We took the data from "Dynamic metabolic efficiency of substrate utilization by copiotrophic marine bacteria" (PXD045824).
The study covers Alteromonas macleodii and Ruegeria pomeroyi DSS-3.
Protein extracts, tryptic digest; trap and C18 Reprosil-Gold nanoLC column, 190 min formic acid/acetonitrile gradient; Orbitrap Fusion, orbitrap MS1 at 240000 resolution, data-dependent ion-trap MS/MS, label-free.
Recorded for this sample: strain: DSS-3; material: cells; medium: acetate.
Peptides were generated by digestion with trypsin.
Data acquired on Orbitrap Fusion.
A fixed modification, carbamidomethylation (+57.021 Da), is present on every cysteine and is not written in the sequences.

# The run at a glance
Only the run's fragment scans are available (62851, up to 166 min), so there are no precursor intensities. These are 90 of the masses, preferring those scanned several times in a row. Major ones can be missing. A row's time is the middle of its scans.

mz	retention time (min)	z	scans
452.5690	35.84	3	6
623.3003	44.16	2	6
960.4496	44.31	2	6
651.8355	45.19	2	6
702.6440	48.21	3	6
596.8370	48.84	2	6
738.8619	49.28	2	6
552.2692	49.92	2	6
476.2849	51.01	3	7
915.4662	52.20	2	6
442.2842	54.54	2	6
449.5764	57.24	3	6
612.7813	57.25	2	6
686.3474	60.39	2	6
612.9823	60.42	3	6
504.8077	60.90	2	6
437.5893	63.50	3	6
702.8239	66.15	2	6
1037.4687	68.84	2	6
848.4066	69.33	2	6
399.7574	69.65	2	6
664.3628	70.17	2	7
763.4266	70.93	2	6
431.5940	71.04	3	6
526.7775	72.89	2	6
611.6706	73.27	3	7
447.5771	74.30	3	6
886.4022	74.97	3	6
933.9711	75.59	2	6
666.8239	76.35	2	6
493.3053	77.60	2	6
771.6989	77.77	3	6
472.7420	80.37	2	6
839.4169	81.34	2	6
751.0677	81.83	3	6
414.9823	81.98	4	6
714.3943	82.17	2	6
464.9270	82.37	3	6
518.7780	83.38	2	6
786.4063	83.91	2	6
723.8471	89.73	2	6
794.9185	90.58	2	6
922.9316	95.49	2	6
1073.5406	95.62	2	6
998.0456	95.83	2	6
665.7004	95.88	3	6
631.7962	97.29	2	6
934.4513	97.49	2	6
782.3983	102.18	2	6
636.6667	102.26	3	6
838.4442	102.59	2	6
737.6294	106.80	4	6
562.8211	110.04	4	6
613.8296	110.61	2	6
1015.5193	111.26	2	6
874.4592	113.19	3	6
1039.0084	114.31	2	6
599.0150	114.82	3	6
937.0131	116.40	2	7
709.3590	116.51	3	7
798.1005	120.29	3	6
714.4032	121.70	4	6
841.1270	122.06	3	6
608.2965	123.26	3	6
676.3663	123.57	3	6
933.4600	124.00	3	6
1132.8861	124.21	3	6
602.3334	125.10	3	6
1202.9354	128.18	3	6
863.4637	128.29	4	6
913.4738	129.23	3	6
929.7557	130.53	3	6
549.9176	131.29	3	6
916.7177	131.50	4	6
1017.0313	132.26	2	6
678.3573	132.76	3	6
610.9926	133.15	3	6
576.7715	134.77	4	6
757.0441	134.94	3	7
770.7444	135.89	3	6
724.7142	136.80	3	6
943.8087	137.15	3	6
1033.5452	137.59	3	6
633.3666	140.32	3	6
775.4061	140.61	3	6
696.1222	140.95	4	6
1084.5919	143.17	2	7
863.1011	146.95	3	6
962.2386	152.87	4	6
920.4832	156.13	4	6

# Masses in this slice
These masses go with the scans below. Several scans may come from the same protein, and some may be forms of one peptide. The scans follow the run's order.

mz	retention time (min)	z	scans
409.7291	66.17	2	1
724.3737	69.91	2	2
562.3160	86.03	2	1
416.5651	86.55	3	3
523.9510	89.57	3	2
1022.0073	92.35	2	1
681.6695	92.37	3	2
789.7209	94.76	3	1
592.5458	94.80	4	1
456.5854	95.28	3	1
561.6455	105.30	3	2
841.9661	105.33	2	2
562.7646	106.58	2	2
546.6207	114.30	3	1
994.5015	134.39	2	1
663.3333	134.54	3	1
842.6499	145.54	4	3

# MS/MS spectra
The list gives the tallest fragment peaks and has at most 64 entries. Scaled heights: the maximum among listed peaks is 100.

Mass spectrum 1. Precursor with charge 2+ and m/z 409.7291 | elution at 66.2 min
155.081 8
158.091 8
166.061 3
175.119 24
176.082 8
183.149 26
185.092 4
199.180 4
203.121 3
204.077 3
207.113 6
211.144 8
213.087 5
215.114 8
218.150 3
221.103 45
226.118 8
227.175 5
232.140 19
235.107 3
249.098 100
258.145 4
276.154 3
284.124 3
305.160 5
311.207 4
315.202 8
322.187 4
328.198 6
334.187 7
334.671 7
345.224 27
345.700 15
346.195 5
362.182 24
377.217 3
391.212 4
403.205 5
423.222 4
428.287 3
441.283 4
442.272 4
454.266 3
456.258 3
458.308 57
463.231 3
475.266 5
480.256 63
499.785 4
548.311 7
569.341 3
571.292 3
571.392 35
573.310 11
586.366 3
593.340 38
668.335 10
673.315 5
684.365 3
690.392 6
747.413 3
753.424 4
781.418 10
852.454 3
Explained peaks: y(1)-NH3 = 158.091, y(1) = 175.119, b(3) = 226.118, y(2)-NH3 = 305.160, y(2) = 322.187, y(6)^2 = 345.700, y(3)-H2O = 391.212, y(4)-NH3 = 463.231, y(4) = 480.256, y(5) = 593.340, y(6) = 690.392, y(7) = 747.413
Ranked matches: {"AGPLASFR": "secure, 99%"}
From: Uncharacterized protein (SPO2924, Q5LPC4)

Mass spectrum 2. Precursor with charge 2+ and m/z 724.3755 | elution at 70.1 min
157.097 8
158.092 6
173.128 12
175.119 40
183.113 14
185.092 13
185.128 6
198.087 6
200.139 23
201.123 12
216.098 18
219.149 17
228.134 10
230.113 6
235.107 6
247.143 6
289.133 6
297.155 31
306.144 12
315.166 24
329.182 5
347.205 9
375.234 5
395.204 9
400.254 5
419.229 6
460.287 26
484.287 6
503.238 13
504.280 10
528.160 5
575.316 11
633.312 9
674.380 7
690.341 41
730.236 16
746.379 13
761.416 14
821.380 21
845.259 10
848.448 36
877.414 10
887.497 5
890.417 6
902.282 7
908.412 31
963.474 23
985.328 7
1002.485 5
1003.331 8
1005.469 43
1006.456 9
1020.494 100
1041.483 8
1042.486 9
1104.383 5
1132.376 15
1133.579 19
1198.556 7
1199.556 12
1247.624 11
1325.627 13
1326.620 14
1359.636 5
Explained peaks: y(1)-NH3 = 158.092, a(2) = 173.128, y(1) = 175.119, b(2)-H2O = 183.113, int TN-H2O = 198.087, int NL-CO = 200.139, b(2) = 201.123, int TN = 216.098, int NL = 228.134, b(3)-H2O = 297.155, b(3) = 315.166, int TNL = 329.182, y(3) = 347.205, y(4) = 460.287, y(5) = 575.316, y(6) = 674.380, y(7) = 761.416, y(8) = 848.448, y(9) = 963.474, y(10)-H2O = 1002.485, y(10) = 1020.494, y(11) = 1133.579, y(12) = 1247.624
Ranked matches: {"VTNLGDSSVDLTAR": "secure, 99%"}
From: Small-conductance mechanosensitive channel (SPO3496, Q5LMR6)

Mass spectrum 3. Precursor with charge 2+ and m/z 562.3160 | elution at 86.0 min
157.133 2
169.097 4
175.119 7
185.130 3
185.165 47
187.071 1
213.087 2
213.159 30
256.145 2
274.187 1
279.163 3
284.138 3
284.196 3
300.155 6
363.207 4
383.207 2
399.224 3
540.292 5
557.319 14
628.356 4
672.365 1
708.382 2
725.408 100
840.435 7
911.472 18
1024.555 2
Explained peaks: int LA-CO = 157.133, int PA = 169.097, y(1) = 175.119, int LA = 185.130, a(2) = 185.165, int AD = 187.071, int DP = 213.087, b(2) = 213.159, int PW-CO = 256.145, y(2) = 274.187, int PW = 284.138, b(3) = 284.196, int LAD = 300.155, y(6)^2 = 363.207, int PWV = 383.207, b(4) = 399.224, y(4)-NH3 = 540.292, y(4) = 557.319, y(5) = 628.356, y(6)-NH3 = 708.382, y(6) = 725.408, y(7) = 840.435, y(8) = 911.472, y(9) = 1024.555
Ranked matches: {"VLADPAPWVR": "secure, 99%"}
From: Small-conductance mechanosensitive channel (SPO3496, Q5LMR6)

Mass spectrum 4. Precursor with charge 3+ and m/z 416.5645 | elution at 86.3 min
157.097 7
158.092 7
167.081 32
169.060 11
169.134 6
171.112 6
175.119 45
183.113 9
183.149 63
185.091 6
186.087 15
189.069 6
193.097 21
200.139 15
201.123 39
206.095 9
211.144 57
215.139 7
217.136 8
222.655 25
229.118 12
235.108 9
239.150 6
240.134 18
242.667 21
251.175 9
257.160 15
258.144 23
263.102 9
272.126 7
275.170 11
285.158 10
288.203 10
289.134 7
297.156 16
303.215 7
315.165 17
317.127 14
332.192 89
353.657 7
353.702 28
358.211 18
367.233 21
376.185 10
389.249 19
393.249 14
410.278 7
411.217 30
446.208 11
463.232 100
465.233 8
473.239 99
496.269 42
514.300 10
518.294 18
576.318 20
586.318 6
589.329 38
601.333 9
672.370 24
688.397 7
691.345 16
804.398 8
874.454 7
Explained peaks: b(2)-NH3 = 183.113, b(2) = 200.139, y(2)-H2O = 257.160, y(2)-NH3 = 258.144, y(2) = 275.170, y(3)-NH3 = 315.165, int MGQ = 317.127, y(3) = 332.192, int PLF = 358.211, int LFD = 376.185, b(4)-NH3 = 393.249, b(4) = 410.278, y(4)-NH3 = 446.208, y(4) = 463.232, int PLFD = 473.239, y(5) = 576.318, int PLFDI = 586.318, b(6) = 672.370, y(6) = 691.345
Ranked matches: {"AKPLFDIMGQK": "secure, 99%"}
From: 3-hydroxyisobutyrate dehydrogenase (mmsB-1, Q5LRB6)

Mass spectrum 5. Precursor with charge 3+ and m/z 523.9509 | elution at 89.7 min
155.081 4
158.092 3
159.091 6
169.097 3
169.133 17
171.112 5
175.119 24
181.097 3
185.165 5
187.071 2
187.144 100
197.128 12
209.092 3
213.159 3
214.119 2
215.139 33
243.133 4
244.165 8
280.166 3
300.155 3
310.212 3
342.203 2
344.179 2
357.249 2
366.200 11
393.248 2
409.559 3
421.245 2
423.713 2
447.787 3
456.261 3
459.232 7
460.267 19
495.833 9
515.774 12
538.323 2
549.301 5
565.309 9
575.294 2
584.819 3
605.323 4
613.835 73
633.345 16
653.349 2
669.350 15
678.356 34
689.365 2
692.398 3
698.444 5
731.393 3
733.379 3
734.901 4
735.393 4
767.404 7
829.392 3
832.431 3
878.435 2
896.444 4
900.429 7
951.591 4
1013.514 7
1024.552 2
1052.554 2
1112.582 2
Explained peaks: y(1)-NH3 = 158.092, imm. W = 159.091, y(1) = 175.119, int VL-CO = 185.165, int AD = 187.071, a(2) = 187.144, b(2)-H2O = 197.128, int VL = 213.159, b(2) = 215.139, int LE = 243.133, int LAD = 300.155, int PVL = 310.212, b(3) = 344.179, y(5)^2 = 366.200, y(10)^3 = 409.559, y(6)^2 = 423.713, y(7)^2 = 459.232, y(3) = 460.267, y(8)^2 = 515.774, y(9)^2 = 565.309, y(4) = 575.294, y(10)-NH3^2 = 605.323, y(10)^2 = 613.835, y(11)-H2O^2 = 669.350, y(11)^2 = 678.356, b(12)-H2O^2 = 689.365, y(5) = 731.393, y(12)^2 = 734.901, y(6)-NH3 = 829.392, y(7)-NH3 = 900.429, y(8)-NH3 = 1013.514, y(9)-NH3 = 1112.582
Ranked matches: {"TLEPVLADRDWVR": "secure, 99%"}
From: Uncharacterized protein (SPO2924, Q5LPC4)

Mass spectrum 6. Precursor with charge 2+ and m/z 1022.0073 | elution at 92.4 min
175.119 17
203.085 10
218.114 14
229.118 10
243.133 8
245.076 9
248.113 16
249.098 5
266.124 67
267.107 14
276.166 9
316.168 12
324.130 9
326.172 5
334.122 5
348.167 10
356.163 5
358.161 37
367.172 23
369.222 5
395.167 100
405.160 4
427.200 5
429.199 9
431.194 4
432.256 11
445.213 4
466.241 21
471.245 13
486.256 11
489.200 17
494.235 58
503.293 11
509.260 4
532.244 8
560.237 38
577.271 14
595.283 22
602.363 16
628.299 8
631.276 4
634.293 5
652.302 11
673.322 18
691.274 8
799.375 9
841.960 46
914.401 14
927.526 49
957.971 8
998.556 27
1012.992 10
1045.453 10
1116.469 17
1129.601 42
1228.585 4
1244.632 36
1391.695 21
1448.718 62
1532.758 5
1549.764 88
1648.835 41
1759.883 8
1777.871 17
Explained peaks: y(1) = 175.119, int MA = 203.085, int EV = 229.118, b(3)-H2O = 248.113, int HE-H2O = 249.098, b(3) = 266.124, int HE = 267.107, y(2) = 276.166, int GHE = 324.130, int PVE = 326.172, a(4) = 367.172, b(4) = 395.167, y(4) = 432.256, a(5) = 466.241, b(5) = 494.235, y(5) = 503.293, b(6)-H2O = 577.271, b(6) = 595.283, y(6) = 602.363, b(7)-H2O = 634.293, b(7) = 652.302, b(8) = 799.375, b(9) = 914.401, y(9) = 927.526, y(18)^2 = 957.971, y(10) = 998.556, precursor-H2O^2 = 1012.992, b(11) = 1116.469, y(11) = 1129.601, y(12) = 1244.632, y(13) = 1391.695, y(14) = 1448.718, y(15) = 1549.764, y(16) = 1648.835, y(17) = 1777.871
Ranked matches: {"AGHEVTGFDMAPVEVAGVTR": "probable, 90%"}
From: 3-hydroxyisobutyrate dehydrogenase (mmsB-1, Q5LRB6)

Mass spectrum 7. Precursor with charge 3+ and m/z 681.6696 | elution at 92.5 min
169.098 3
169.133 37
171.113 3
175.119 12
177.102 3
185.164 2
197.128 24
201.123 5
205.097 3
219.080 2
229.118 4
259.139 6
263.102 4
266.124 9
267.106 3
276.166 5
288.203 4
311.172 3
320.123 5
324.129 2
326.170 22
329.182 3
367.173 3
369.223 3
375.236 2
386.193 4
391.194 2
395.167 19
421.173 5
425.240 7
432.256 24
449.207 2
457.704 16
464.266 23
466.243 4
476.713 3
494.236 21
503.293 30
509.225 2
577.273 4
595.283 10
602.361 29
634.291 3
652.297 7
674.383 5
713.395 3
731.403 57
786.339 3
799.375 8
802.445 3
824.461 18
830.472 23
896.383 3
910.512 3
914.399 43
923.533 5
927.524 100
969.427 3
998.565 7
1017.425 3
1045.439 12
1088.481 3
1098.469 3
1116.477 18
The same neutral mass as scan 6, in a different charge state and at about the same time. Recurring here: that scan's b(11), y(1), y(2), y(4), y(5), y(6), y(9) and y(10).
Explained peaks: int AP = 169.098, int PV-CO = 169.133, int VA = 171.113, y(1) = 175.119, int GF-CO = 177.102, int PV = 197.128, int VT = 201.123, int GF = 205.097, int EV = 229.118, y(2)-NH3 = 259.139, int FD = 263.102, b(3) = 266.124, int HE = 267.106, y(2) = 276.166, int GFD = 320.123, int GHE = 324.129, int PVE = 326.170, int AGVT = 329.182, a(4) = 367.173, y(3) = 375.236, b(4) = 395.167, int TGFD = 421.173, int PVEV = 425.240, y(4) = 432.256, b(9)^2 = 457.704, y(9)^2 = 464.266, a(5) = 466.243, b(5) = 494.236, y(5) = 503.293, b(6)-H2O = 577.273, b(6) = 595.283, y(6) = 602.361, b(7)-H2O = 634.291, b(7) = 652.297, y(7)-H2O = 713.395, y(7) = 731.403, b(8) = 799.375, y(8) = 830.472, b(9)-H2O = 896.383, b(9) = 914.399, y(9) = 927.524, y(10) = 998.565, b(10) = 1045.439, a(11) = 1088.481, b(11)-H2O = 1098.469, b(11) = 1116.477
Ranked matches: {"AGHEVTGFDMAPVEVAGVTR": "secure, 99%"}
From: 3-hydroxyisobutyrate dehydrogenase (mmsB-1, Q5LRB6)

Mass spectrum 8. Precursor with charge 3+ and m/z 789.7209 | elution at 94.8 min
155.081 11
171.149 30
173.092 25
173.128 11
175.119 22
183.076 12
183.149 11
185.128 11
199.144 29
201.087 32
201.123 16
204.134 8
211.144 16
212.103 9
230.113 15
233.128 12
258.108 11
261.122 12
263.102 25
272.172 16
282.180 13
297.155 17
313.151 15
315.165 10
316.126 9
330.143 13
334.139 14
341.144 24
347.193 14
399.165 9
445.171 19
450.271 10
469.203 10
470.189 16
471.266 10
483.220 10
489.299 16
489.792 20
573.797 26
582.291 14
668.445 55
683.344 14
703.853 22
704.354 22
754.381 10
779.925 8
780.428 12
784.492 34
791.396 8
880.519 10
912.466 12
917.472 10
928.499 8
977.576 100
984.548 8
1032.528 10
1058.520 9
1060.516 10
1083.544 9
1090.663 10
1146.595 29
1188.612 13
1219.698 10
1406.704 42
Explained peaks: a(2) = 173.092, b(2)-H2O = 183.076, b(2) = 201.087, int GGIS = 315.165, b(3)-H2O = 330.143, int AFD = 334.139, y(3) = 347.193, b(4)-H2O = 445.171, y(10)^2 = 573.797, y(12)^2 = 703.853, y(12)^2 iso1 = 704.354, y(8) = 912.466, y(17)^2 = 917.472, y(9)-NH3 = 1032.528, b(11) = 1058.520, y(10) = 1146.595, y(12) = 1406.704
Ranked matches: {"EAFDAGGISIPYPHSVEIHKEA": "probable, 90%"}
From: Small-conductance mechanosensitive channel (SPO3496, Q5LMR6)

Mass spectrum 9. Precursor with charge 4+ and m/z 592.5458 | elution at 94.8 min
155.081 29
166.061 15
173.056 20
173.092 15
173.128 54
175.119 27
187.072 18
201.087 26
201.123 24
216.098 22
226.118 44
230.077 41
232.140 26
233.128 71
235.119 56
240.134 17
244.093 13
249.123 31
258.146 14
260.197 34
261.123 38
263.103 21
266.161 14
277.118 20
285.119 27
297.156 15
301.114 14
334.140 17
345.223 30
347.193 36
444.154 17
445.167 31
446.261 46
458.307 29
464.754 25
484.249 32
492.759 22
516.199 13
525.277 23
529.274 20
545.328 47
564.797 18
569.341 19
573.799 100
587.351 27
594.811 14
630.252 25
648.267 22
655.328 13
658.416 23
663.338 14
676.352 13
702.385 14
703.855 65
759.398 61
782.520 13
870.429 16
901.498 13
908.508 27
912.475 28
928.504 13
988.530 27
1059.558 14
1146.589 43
The same neutral mass as scan 8, at another charge and at about the same time. Shared peaks include scan 8's b(2), y(3), y(8), y(10), y(10)^2 and y(12)^2.
Explained peaks: a(2) = 173.092, b(2) = 201.087, int GIS-H2O = 240.134, int DAG = 244.093, int GIS = 258.146, int DAGG = 301.114, int AFD = 334.140, y(3) = 347.193, b(4)-H2O = 445.167, y(4) = 484.249, y(9)^2 = 525.277, y(10)-H2O^2 = 564.797, y(10)^2 = 573.799, b(7)-H2O = 630.252, b(7) = 648.267, y(11)^2 = 655.328, y(12)^2 = 703.855, y(8) = 912.475, y(10) = 1146.589
Ranked matches: {"EAFDAGGISIPYPHSVEIHKEA": "probable, 90%"}
From: Small-conductance mechanosensitive channel (SPO3496, Q5LMR6)

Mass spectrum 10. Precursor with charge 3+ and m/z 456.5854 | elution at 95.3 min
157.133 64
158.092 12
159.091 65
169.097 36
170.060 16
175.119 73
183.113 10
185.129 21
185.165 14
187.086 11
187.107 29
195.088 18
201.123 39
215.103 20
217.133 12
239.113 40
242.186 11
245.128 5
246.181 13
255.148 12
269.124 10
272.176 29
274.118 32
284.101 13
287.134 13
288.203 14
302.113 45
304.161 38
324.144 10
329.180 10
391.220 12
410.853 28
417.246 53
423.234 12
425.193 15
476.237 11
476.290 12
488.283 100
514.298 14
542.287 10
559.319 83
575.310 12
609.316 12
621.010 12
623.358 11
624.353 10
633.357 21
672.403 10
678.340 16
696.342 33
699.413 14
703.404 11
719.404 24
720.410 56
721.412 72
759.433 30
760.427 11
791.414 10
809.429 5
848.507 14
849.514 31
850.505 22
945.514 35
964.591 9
Explained peaks: a(2) = 157.133, y(1)-NH3 = 158.092, imm. W = 159.091, y(1) = 175.119, int SL-H2O = 183.113, b(2) = 185.129, int SL = 201.123, int TH = 239.113, int WS = 274.118, y(2)-NH3 = 287.134, y(2) = 304.161, int HW = 324.144, y(3) = 417.246, b(4) = 423.234, int THW = 425.193, y(4) = 488.283, y(5)-NH3 = 542.287, y(5) = 559.319, b(5) = 609.316, y(6) = 672.403, b(6)-H2O = 678.340, b(6) = 696.342, y(7) = 759.433, b(7)-H2O = 791.414, b(7) = 809.429, y(8) = 945.514
Ranked matches: {"ALTHWSLAALER": "secure, 99%"}
From: Uncharacterized protein (SPO2924, Q5LPC4)

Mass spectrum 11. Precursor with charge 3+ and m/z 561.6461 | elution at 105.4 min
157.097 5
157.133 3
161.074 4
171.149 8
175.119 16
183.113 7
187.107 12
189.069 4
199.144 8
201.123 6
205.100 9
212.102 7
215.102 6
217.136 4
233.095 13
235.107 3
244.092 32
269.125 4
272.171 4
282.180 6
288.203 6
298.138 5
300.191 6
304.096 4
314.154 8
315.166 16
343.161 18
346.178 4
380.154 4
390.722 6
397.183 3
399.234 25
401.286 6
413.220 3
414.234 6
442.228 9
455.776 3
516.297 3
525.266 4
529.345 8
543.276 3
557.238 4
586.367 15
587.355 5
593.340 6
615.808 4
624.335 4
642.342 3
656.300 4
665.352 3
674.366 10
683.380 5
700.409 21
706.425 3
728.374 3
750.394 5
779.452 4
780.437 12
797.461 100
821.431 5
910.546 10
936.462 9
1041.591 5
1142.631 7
Explained peaks: int VV-CO = 171.149, y(1) = 175.119, int VT-H2O = 183.113, int DV-CO = 187.107, int VV = 199.144, int VT = 201.123, int TM-CO = 205.100, int PN = 212.102, int DV = 215.102, int TM = 233.095, b(3) = 244.092, int PNG = 269.125, int VVT-H2O = 282.180, y(2) = 288.203, int VVT = 300.191, a(4) = 315.166, b(4) = 343.161, int TML = 346.178, y(7)-NH3^2 = 390.722, int PNGQ = 397.183, y(7)^2 = 399.234, y(3) = 401.286, a(5) = 414.234, b(5) = 442.228, y(8)^2 = 455.776, y(4) = 529.345, y(5) = 586.367, b(7)-H2O = 624.335, b(7) = 642.342, y(6)-NH3 = 683.380, y(6) = 700.409, y(7)-NH3 = 780.437, y(7) = 797.461, y(8) = 910.546, y(9) = 1041.591, y(10) = 1142.631
Ranked matches: {"GADVVVTMLPNGQILR": "secure, 99%"}
From: 3-hydroxyisobutyrate dehydrogenase (mmsB-1, Q5LRB6)

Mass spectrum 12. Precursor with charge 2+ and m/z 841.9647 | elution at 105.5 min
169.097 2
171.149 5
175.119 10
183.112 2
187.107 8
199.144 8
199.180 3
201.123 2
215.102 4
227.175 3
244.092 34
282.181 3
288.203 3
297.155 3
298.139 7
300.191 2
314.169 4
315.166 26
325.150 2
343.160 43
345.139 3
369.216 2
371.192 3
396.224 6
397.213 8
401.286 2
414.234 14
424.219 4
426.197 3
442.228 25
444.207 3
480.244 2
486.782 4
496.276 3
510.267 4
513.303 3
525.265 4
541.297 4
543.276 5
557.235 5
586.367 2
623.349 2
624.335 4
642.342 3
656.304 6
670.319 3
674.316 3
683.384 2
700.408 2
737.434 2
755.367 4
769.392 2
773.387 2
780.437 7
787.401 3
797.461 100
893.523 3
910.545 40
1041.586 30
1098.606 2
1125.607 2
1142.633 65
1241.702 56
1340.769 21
The same neutral mass as scan 11, in a different charge state and at about the same time. Shared peaks include that scan's y(2), y(3), y(5), y(6), y(7), y(8), y(9) and y(10).
Explained peaks: int VV-CO = 171.149, y(1) = 175.119, int VT-H2O = 183.112, int DV-CO = 187.107, int VV = 199.144, int IL-CO = 199.180, int VT = 201.123, int DV = 215.102, int IL = 227.175, b(3) = 244.092, int VVT-H2O = 282.181, y(2) = 288.203, int VVT = 300.191, int DVV = 314.169, a(4) = 315.166, b(4)-H2O = 325.150, b(4) = 343.160, y(3) = 401.286, a(5) = 414.234, b(5)-H2O = 424.219, b(5) = 442.228, int PNGQI = 510.267, a(6) = 513.303, b(6) = 541.297, y(5) = 586.367, int PNGQIL = 623.349, b(7)-H2O = 624.335, b(7) = 642.342, y(6)-NH3 = 683.384, y(6) = 700.408, b(8) = 773.387, y(7)-NH3 = 780.437, y(7) = 797.461, y(8)-NH3 = 893.523, y(8) = 910.545, y(9) = 1041.586, y(10)-NH3 = 1125.607, y(10) = 1142.633, y(11) = 1241.702, y(12) = 1340.769
Ranked matches: {"GADVVVTMLPNGQILR": "secure, 99%"}
From: 3-hydroxyisobutyrate dehydrogenase (mmsB-1, Q5LRB6)

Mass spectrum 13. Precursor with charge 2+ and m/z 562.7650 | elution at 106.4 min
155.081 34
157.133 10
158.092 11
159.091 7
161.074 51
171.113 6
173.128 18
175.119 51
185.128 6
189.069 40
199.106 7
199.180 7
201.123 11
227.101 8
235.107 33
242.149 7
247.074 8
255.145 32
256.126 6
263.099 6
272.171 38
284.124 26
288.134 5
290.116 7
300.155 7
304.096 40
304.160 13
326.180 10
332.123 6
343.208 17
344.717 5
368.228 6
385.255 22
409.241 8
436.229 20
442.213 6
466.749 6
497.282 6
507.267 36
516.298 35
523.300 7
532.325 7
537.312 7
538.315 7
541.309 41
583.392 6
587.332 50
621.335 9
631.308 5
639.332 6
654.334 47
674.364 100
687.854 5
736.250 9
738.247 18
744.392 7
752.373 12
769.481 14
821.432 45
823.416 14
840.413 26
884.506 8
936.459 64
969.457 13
Explained peaks: y(1)-NH3 = 158.092, a(2) = 161.074, y(1) = 175.119, b(2) = 189.069, int FS = 235.107, int MD = 247.074, y(2)-NH3 = 255.145, y(2) = 272.171, int SAM = 290.116, b(3) = 304.096, y(3)-NH3 = 368.228, y(3) = 385.255, y(4) = 516.298, y(5) = 587.332, y(6) = 674.364, y(7) = 821.432, y(8) = 936.459
Ranked matches: {"GMDFSAMLPR": "secure, 99%"}
From: 3-hydroxyisobutyrate dehydrogenase (mmsB-1, Q5LRB6)
Further peaks fit a co-eluting peptide: ADIAMAFLDR [z=2] - b(3) = 300.155, y(5) = 621.335, y(6) = 752.373, y(7) = 823.416

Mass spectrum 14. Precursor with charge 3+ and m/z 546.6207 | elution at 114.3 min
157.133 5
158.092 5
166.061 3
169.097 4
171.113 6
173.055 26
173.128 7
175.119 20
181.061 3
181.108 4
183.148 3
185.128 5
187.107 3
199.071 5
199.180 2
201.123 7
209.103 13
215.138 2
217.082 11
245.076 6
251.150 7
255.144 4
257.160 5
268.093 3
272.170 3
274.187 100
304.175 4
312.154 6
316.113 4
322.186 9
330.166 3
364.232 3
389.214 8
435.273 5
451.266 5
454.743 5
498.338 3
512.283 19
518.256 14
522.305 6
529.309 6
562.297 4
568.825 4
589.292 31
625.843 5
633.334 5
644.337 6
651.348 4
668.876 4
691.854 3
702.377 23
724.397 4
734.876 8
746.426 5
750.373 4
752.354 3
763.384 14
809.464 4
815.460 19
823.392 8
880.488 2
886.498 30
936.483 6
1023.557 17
Explained peaks: int AL-CO = 157.133, y(1)-NH3 = 158.092, b(2) = 173.055, int SL-CO = 173.128, y(1) = 175.119, int HA-CO = 181.108, int AL = 185.128, int ES-H2O = 199.071, int SL = 201.123, int HA = 209.103, int ES = 217.082, int DE = 245.076, int IH = 251.150, y(2)-NH3 = 257.160, y(2) = 274.187, int ESL-H2O = 312.154, int AED = 316.113, int IHA = 322.186, int ESL = 330.166, int LIH = 364.232, y(3) = 389.214, int LIHA = 435.273, int SLIH = 451.266, y(9)^2 = 512.283, y(4) = 518.256, y(10)^2 = 568.825, y(5) = 589.292, y(12)^2 = 668.876, y(6) = 702.377, y(13)-H2O^2 = 724.397, b(7) = 752.354, y(7) = 815.460, b(8) = 823.392, y(8) = 886.498, b(9) = 936.483, y(9) = 1023.557
Ranked matches: {"GDESLIHALLAEDVR": "secure, 99%"}
From: Nuclear transport factor 2 family protein (KBY27_13810, A0A9Q3WLM9)

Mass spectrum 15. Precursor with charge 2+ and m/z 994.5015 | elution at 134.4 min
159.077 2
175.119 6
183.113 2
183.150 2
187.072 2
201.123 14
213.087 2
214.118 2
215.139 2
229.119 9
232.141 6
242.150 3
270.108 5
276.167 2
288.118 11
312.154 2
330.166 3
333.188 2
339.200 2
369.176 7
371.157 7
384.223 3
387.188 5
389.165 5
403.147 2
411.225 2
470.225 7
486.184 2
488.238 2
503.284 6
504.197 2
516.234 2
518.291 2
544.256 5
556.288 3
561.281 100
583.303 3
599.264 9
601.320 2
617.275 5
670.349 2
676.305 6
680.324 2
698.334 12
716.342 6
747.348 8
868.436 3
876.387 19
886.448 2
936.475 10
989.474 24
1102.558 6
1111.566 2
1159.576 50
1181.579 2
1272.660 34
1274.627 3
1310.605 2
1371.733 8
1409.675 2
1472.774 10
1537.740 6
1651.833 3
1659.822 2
Explained peaks: int TG = 159.077, y(1) = 175.119, int GE = 187.072, a(2) = 201.123, int DP = 213.087, int IT = 215.139, b(2) = 229.119, y(2) = 232.141, int TGE-H2O = 270.108, int TGE = 288.118, b(3)-H2O = 312.154, b(3) = 330.166, y(3) = 333.188, b(4)-H2O = 369.176, b(4) = 387.188, int TGET = 389.165, a(5) = 488.238, b(5) = 516.234, y(5)-NH3 = 544.256, y(5) = 561.281, b(6)-H2O = 599.264, b(6) = 617.275, y(6) = 676.305, b(7)-H2O = 698.334, b(7) = 716.342, y(7) = 747.348, b(9)-H2O = 868.436, y(8) = 876.387, b(9) = 886.448, y(9) = 989.474, y(10) = 1102.558, y(11) = 1159.576, y(12) = 1272.660, y(13) = 1371.733, y(14) = 1472.774
Ranked matches: {"DITGETVLGLIEADPMTGR": "secure, 99%"}
From: Uncharacterized protein (SPO2924, Q5LPC4)

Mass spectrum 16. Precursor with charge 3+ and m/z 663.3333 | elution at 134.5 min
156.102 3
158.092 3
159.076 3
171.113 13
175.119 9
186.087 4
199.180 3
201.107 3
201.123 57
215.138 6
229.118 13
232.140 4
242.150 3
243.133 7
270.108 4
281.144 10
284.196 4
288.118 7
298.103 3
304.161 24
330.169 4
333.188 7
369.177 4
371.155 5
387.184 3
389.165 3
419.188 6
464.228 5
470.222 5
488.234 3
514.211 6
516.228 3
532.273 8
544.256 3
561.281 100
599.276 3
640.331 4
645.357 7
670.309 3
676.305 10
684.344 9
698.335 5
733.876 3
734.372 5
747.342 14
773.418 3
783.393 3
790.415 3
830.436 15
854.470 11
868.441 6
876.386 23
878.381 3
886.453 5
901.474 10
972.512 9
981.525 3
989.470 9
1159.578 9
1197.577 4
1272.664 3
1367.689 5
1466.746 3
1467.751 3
The same neutral mass as scan 15, in a different charge state and at about the same time. Shared peaks include that scan's y(3), y(5), y(6), y(7), y(8), y(9), y(11) and y(12).
Explained peaks: y(1)-NH3 = 158.092, int TG = 159.076, y(1) = 175.119, a(2) = 201.123, int IT = 215.138, b(2) = 229.118, y(2) = 232.140, int IE = 243.133, int TGE-H2O = 270.108, y(5)^2 = 281.144, int LGL = 284.196, int TGE = 288.118, b(3) = 330.169, y(3) = 333.188, b(4)-H2O = 369.177, b(4) = 387.184, int TGET = 389.165, y(4) = 464.228, a(5) = 488.234, b(5) = 516.228, y(5)-NH3 = 544.256, y(5) = 561.281, y(6) = 676.305, b(7)-H2O = 698.335, y(7) = 747.342, b(9)-H2O = 868.441, y(8) = 876.386, b(9) = 886.453, b(10)-H2O = 981.525, y(9) = 989.470, y(11) = 1159.578, y(12) = 1272.664
Ranked matches: {"DITGETVLGLIEADPMTGR": "probable, 90%"}
From: Uncharacterized protein (SPO2924, Q5LPC4)
Further peaks fit a co-eluting peptide: VAADDILRPGTEEVLVAAGQLIDER [z=4] - b(2) = 171.113, b(3) = 242.150, y(2) = 304.161, y(3) = 419.188, y(4) = 532.273, y(5) = 645.357, y(6) = 773.418, y(7) = 830.436, b(8) = 854.470, y(8) = 901.474, y(9) = 972.512, b(14) = 1466.746

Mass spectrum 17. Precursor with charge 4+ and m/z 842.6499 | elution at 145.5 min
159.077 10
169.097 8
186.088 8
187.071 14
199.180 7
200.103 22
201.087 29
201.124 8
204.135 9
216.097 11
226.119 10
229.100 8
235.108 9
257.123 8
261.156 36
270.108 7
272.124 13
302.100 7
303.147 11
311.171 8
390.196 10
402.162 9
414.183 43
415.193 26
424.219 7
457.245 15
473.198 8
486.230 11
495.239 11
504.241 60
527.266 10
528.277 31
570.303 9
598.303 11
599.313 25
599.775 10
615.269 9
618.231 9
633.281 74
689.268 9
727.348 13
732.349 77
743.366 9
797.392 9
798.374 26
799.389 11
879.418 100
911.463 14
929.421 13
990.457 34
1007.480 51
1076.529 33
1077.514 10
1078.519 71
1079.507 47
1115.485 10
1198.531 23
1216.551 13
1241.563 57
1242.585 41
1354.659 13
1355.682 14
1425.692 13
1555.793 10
Explained peaks: int SA = 159.077, int GQ = 186.088, int AD = 187.071, int QA = 200.103, int AE = 201.087, b(2) = 201.124, y(2) = 204.135, int SQ = 216.097, int PM = 229.100, int YA = 235.108, int QQ = 257.123, y(3) = 261.156, int AEA = 272.124, int DAD = 302.100, b(3)-H2O = 311.171, y(4) = 390.196, int SQQA = 415.193, b(4) = 457.245, y(5)-H2O = 486.230, y(9)-H2O^2 = 495.239, y(5) = 504.241, int PMGQL = 527.266, b(5) = 528.277, int PMGQLA = 598.303, b(6) = 599.313, y(6)-H2O = 615.269, y(6) = 633.281, y(7) = 732.349, b(8) = 743.366, b(9)-NH3 = 797.392, y(8) = 879.418, b(10) = 929.421, y(9)-NH3 = 990.457, y(9) = 1007.480, y(20)^2 = 1076.529, y(10) = 1078.519, b(12) = 1115.485, b(13)-H2O = 1198.531, b(13) = 1216.551, y(11) = 1241.563, y(12) = 1354.659, y(13) = 1425.692
Ranked matches: {"LSQQAAGSADADTPMGQLAEALYAQFVENEGGK": "secure, 99%"}
From: 3-hydroxyisobutyrate dehydrogenase (mmsB-1, Q5LRB6)

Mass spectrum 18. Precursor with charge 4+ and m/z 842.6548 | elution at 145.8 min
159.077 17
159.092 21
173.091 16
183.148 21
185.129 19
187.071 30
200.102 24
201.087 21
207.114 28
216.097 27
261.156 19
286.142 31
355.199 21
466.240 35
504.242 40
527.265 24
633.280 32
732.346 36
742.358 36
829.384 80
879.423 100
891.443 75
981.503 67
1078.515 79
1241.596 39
The same precursor as scan 17 and at about the same time. Recurring here: scan 17's y(3), y(5), y(6), y(7), y(8) and y(10).
Explained peaks: int AAG = 200.102, int AGS = 216.097, y(3) = 261.156, y(5) = 504.242, int PMGQL = 527.265, y(6) = 633.280, y(7) = 732.346, y(8) = 879.423, y(10) = 1078.515, y(11) = 1241.596
Ranked matches: {"LSQQAAGSADADTPMGQLAEALYAQFVENEGGK": "uncertain, 60%", "other": "uncertain, 40%"}
From: 3-hydroxyisobutyrate dehydrogenase (mmsB-1, Q5LRB6), if the peptide is right

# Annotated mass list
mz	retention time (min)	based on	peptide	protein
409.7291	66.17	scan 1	AGPLASFR	Uncharacterized protein (Q5LPC4)
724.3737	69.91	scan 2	VTNLGDSSVDLTAR	Small-conductance mechanosensitive channel (Q5LMR6)
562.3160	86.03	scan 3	VLADPAPWVR	Small-conductance mechanosensitive channel (Q5LMR6)
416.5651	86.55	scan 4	AKPLFDIMGQK	mmsB-1
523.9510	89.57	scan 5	TLEPVLADRDWVR	Uncharacterized protein (Q5LPC4)
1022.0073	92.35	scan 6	AGHEVTGFDMAPVEVAGVTR	mmsB-1
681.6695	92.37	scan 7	AGHEVTGFDMAPVEVAGVTR	mmsB-1
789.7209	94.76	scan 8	EAFDAGGISIPYPHSVEIHKEA	Small-conductance mechanosensitive channel (Q5LMR6)
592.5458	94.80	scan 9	EAFDAGGISIPYPHSVEIHKEA	Small-conductance mechanosensitive channel (Q5LMR6)
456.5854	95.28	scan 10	ALTHWSLAALER	Uncharacterized protein (Q5LPC4)
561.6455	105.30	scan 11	GADVVVTMLPNGQILR	mmsB-1
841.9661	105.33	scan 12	GADVVVTMLPNGQILR	mmsB-1
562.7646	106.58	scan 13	GMDFSAMLPR	mmsB-1
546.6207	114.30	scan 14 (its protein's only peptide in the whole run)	GDESLIHALLAEDVR	Nuclear transport factor 2 family protein (A0A9Q3WLM9) (rests on one peptide)
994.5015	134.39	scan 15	DITGETVLGLIEADPMTGR	Uncharacterized protein (Q5LPC4)
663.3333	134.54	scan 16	DITGETVLGLIEADPMTGR	Uncharacterized protein (Q5LPC4)
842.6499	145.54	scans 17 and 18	LSQQAAGSADADTPMGQLAEALYAQFVENEGGK	mmsB-1

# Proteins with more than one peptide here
- Scans 1, 5, 10, 15 and 16: 4 peptides of Uncharacterized protein (SPO2924, Q5LPC4). These scans cover residues 87-98, 283-290 and 341-372 of its 379 residues.
- Scans 2, 3, 8 and 9: 3 peptides of Small-conductance mechanosensitive channel (SPO3496, Q5LMR6). These scans cover residues 203-226 and 247-268 of its 268 residues.
- Scans 4, 6, 7, 11, 12, 13 and 17: 5 peptides of 3-hydroxyisobutyrate dehydrogenase (mmsB-1, Q5LRB6). These scans cover residues 22-41, 51-66, 138-148 and 241-283 of its 290 residues. Scan 18 may belong here too.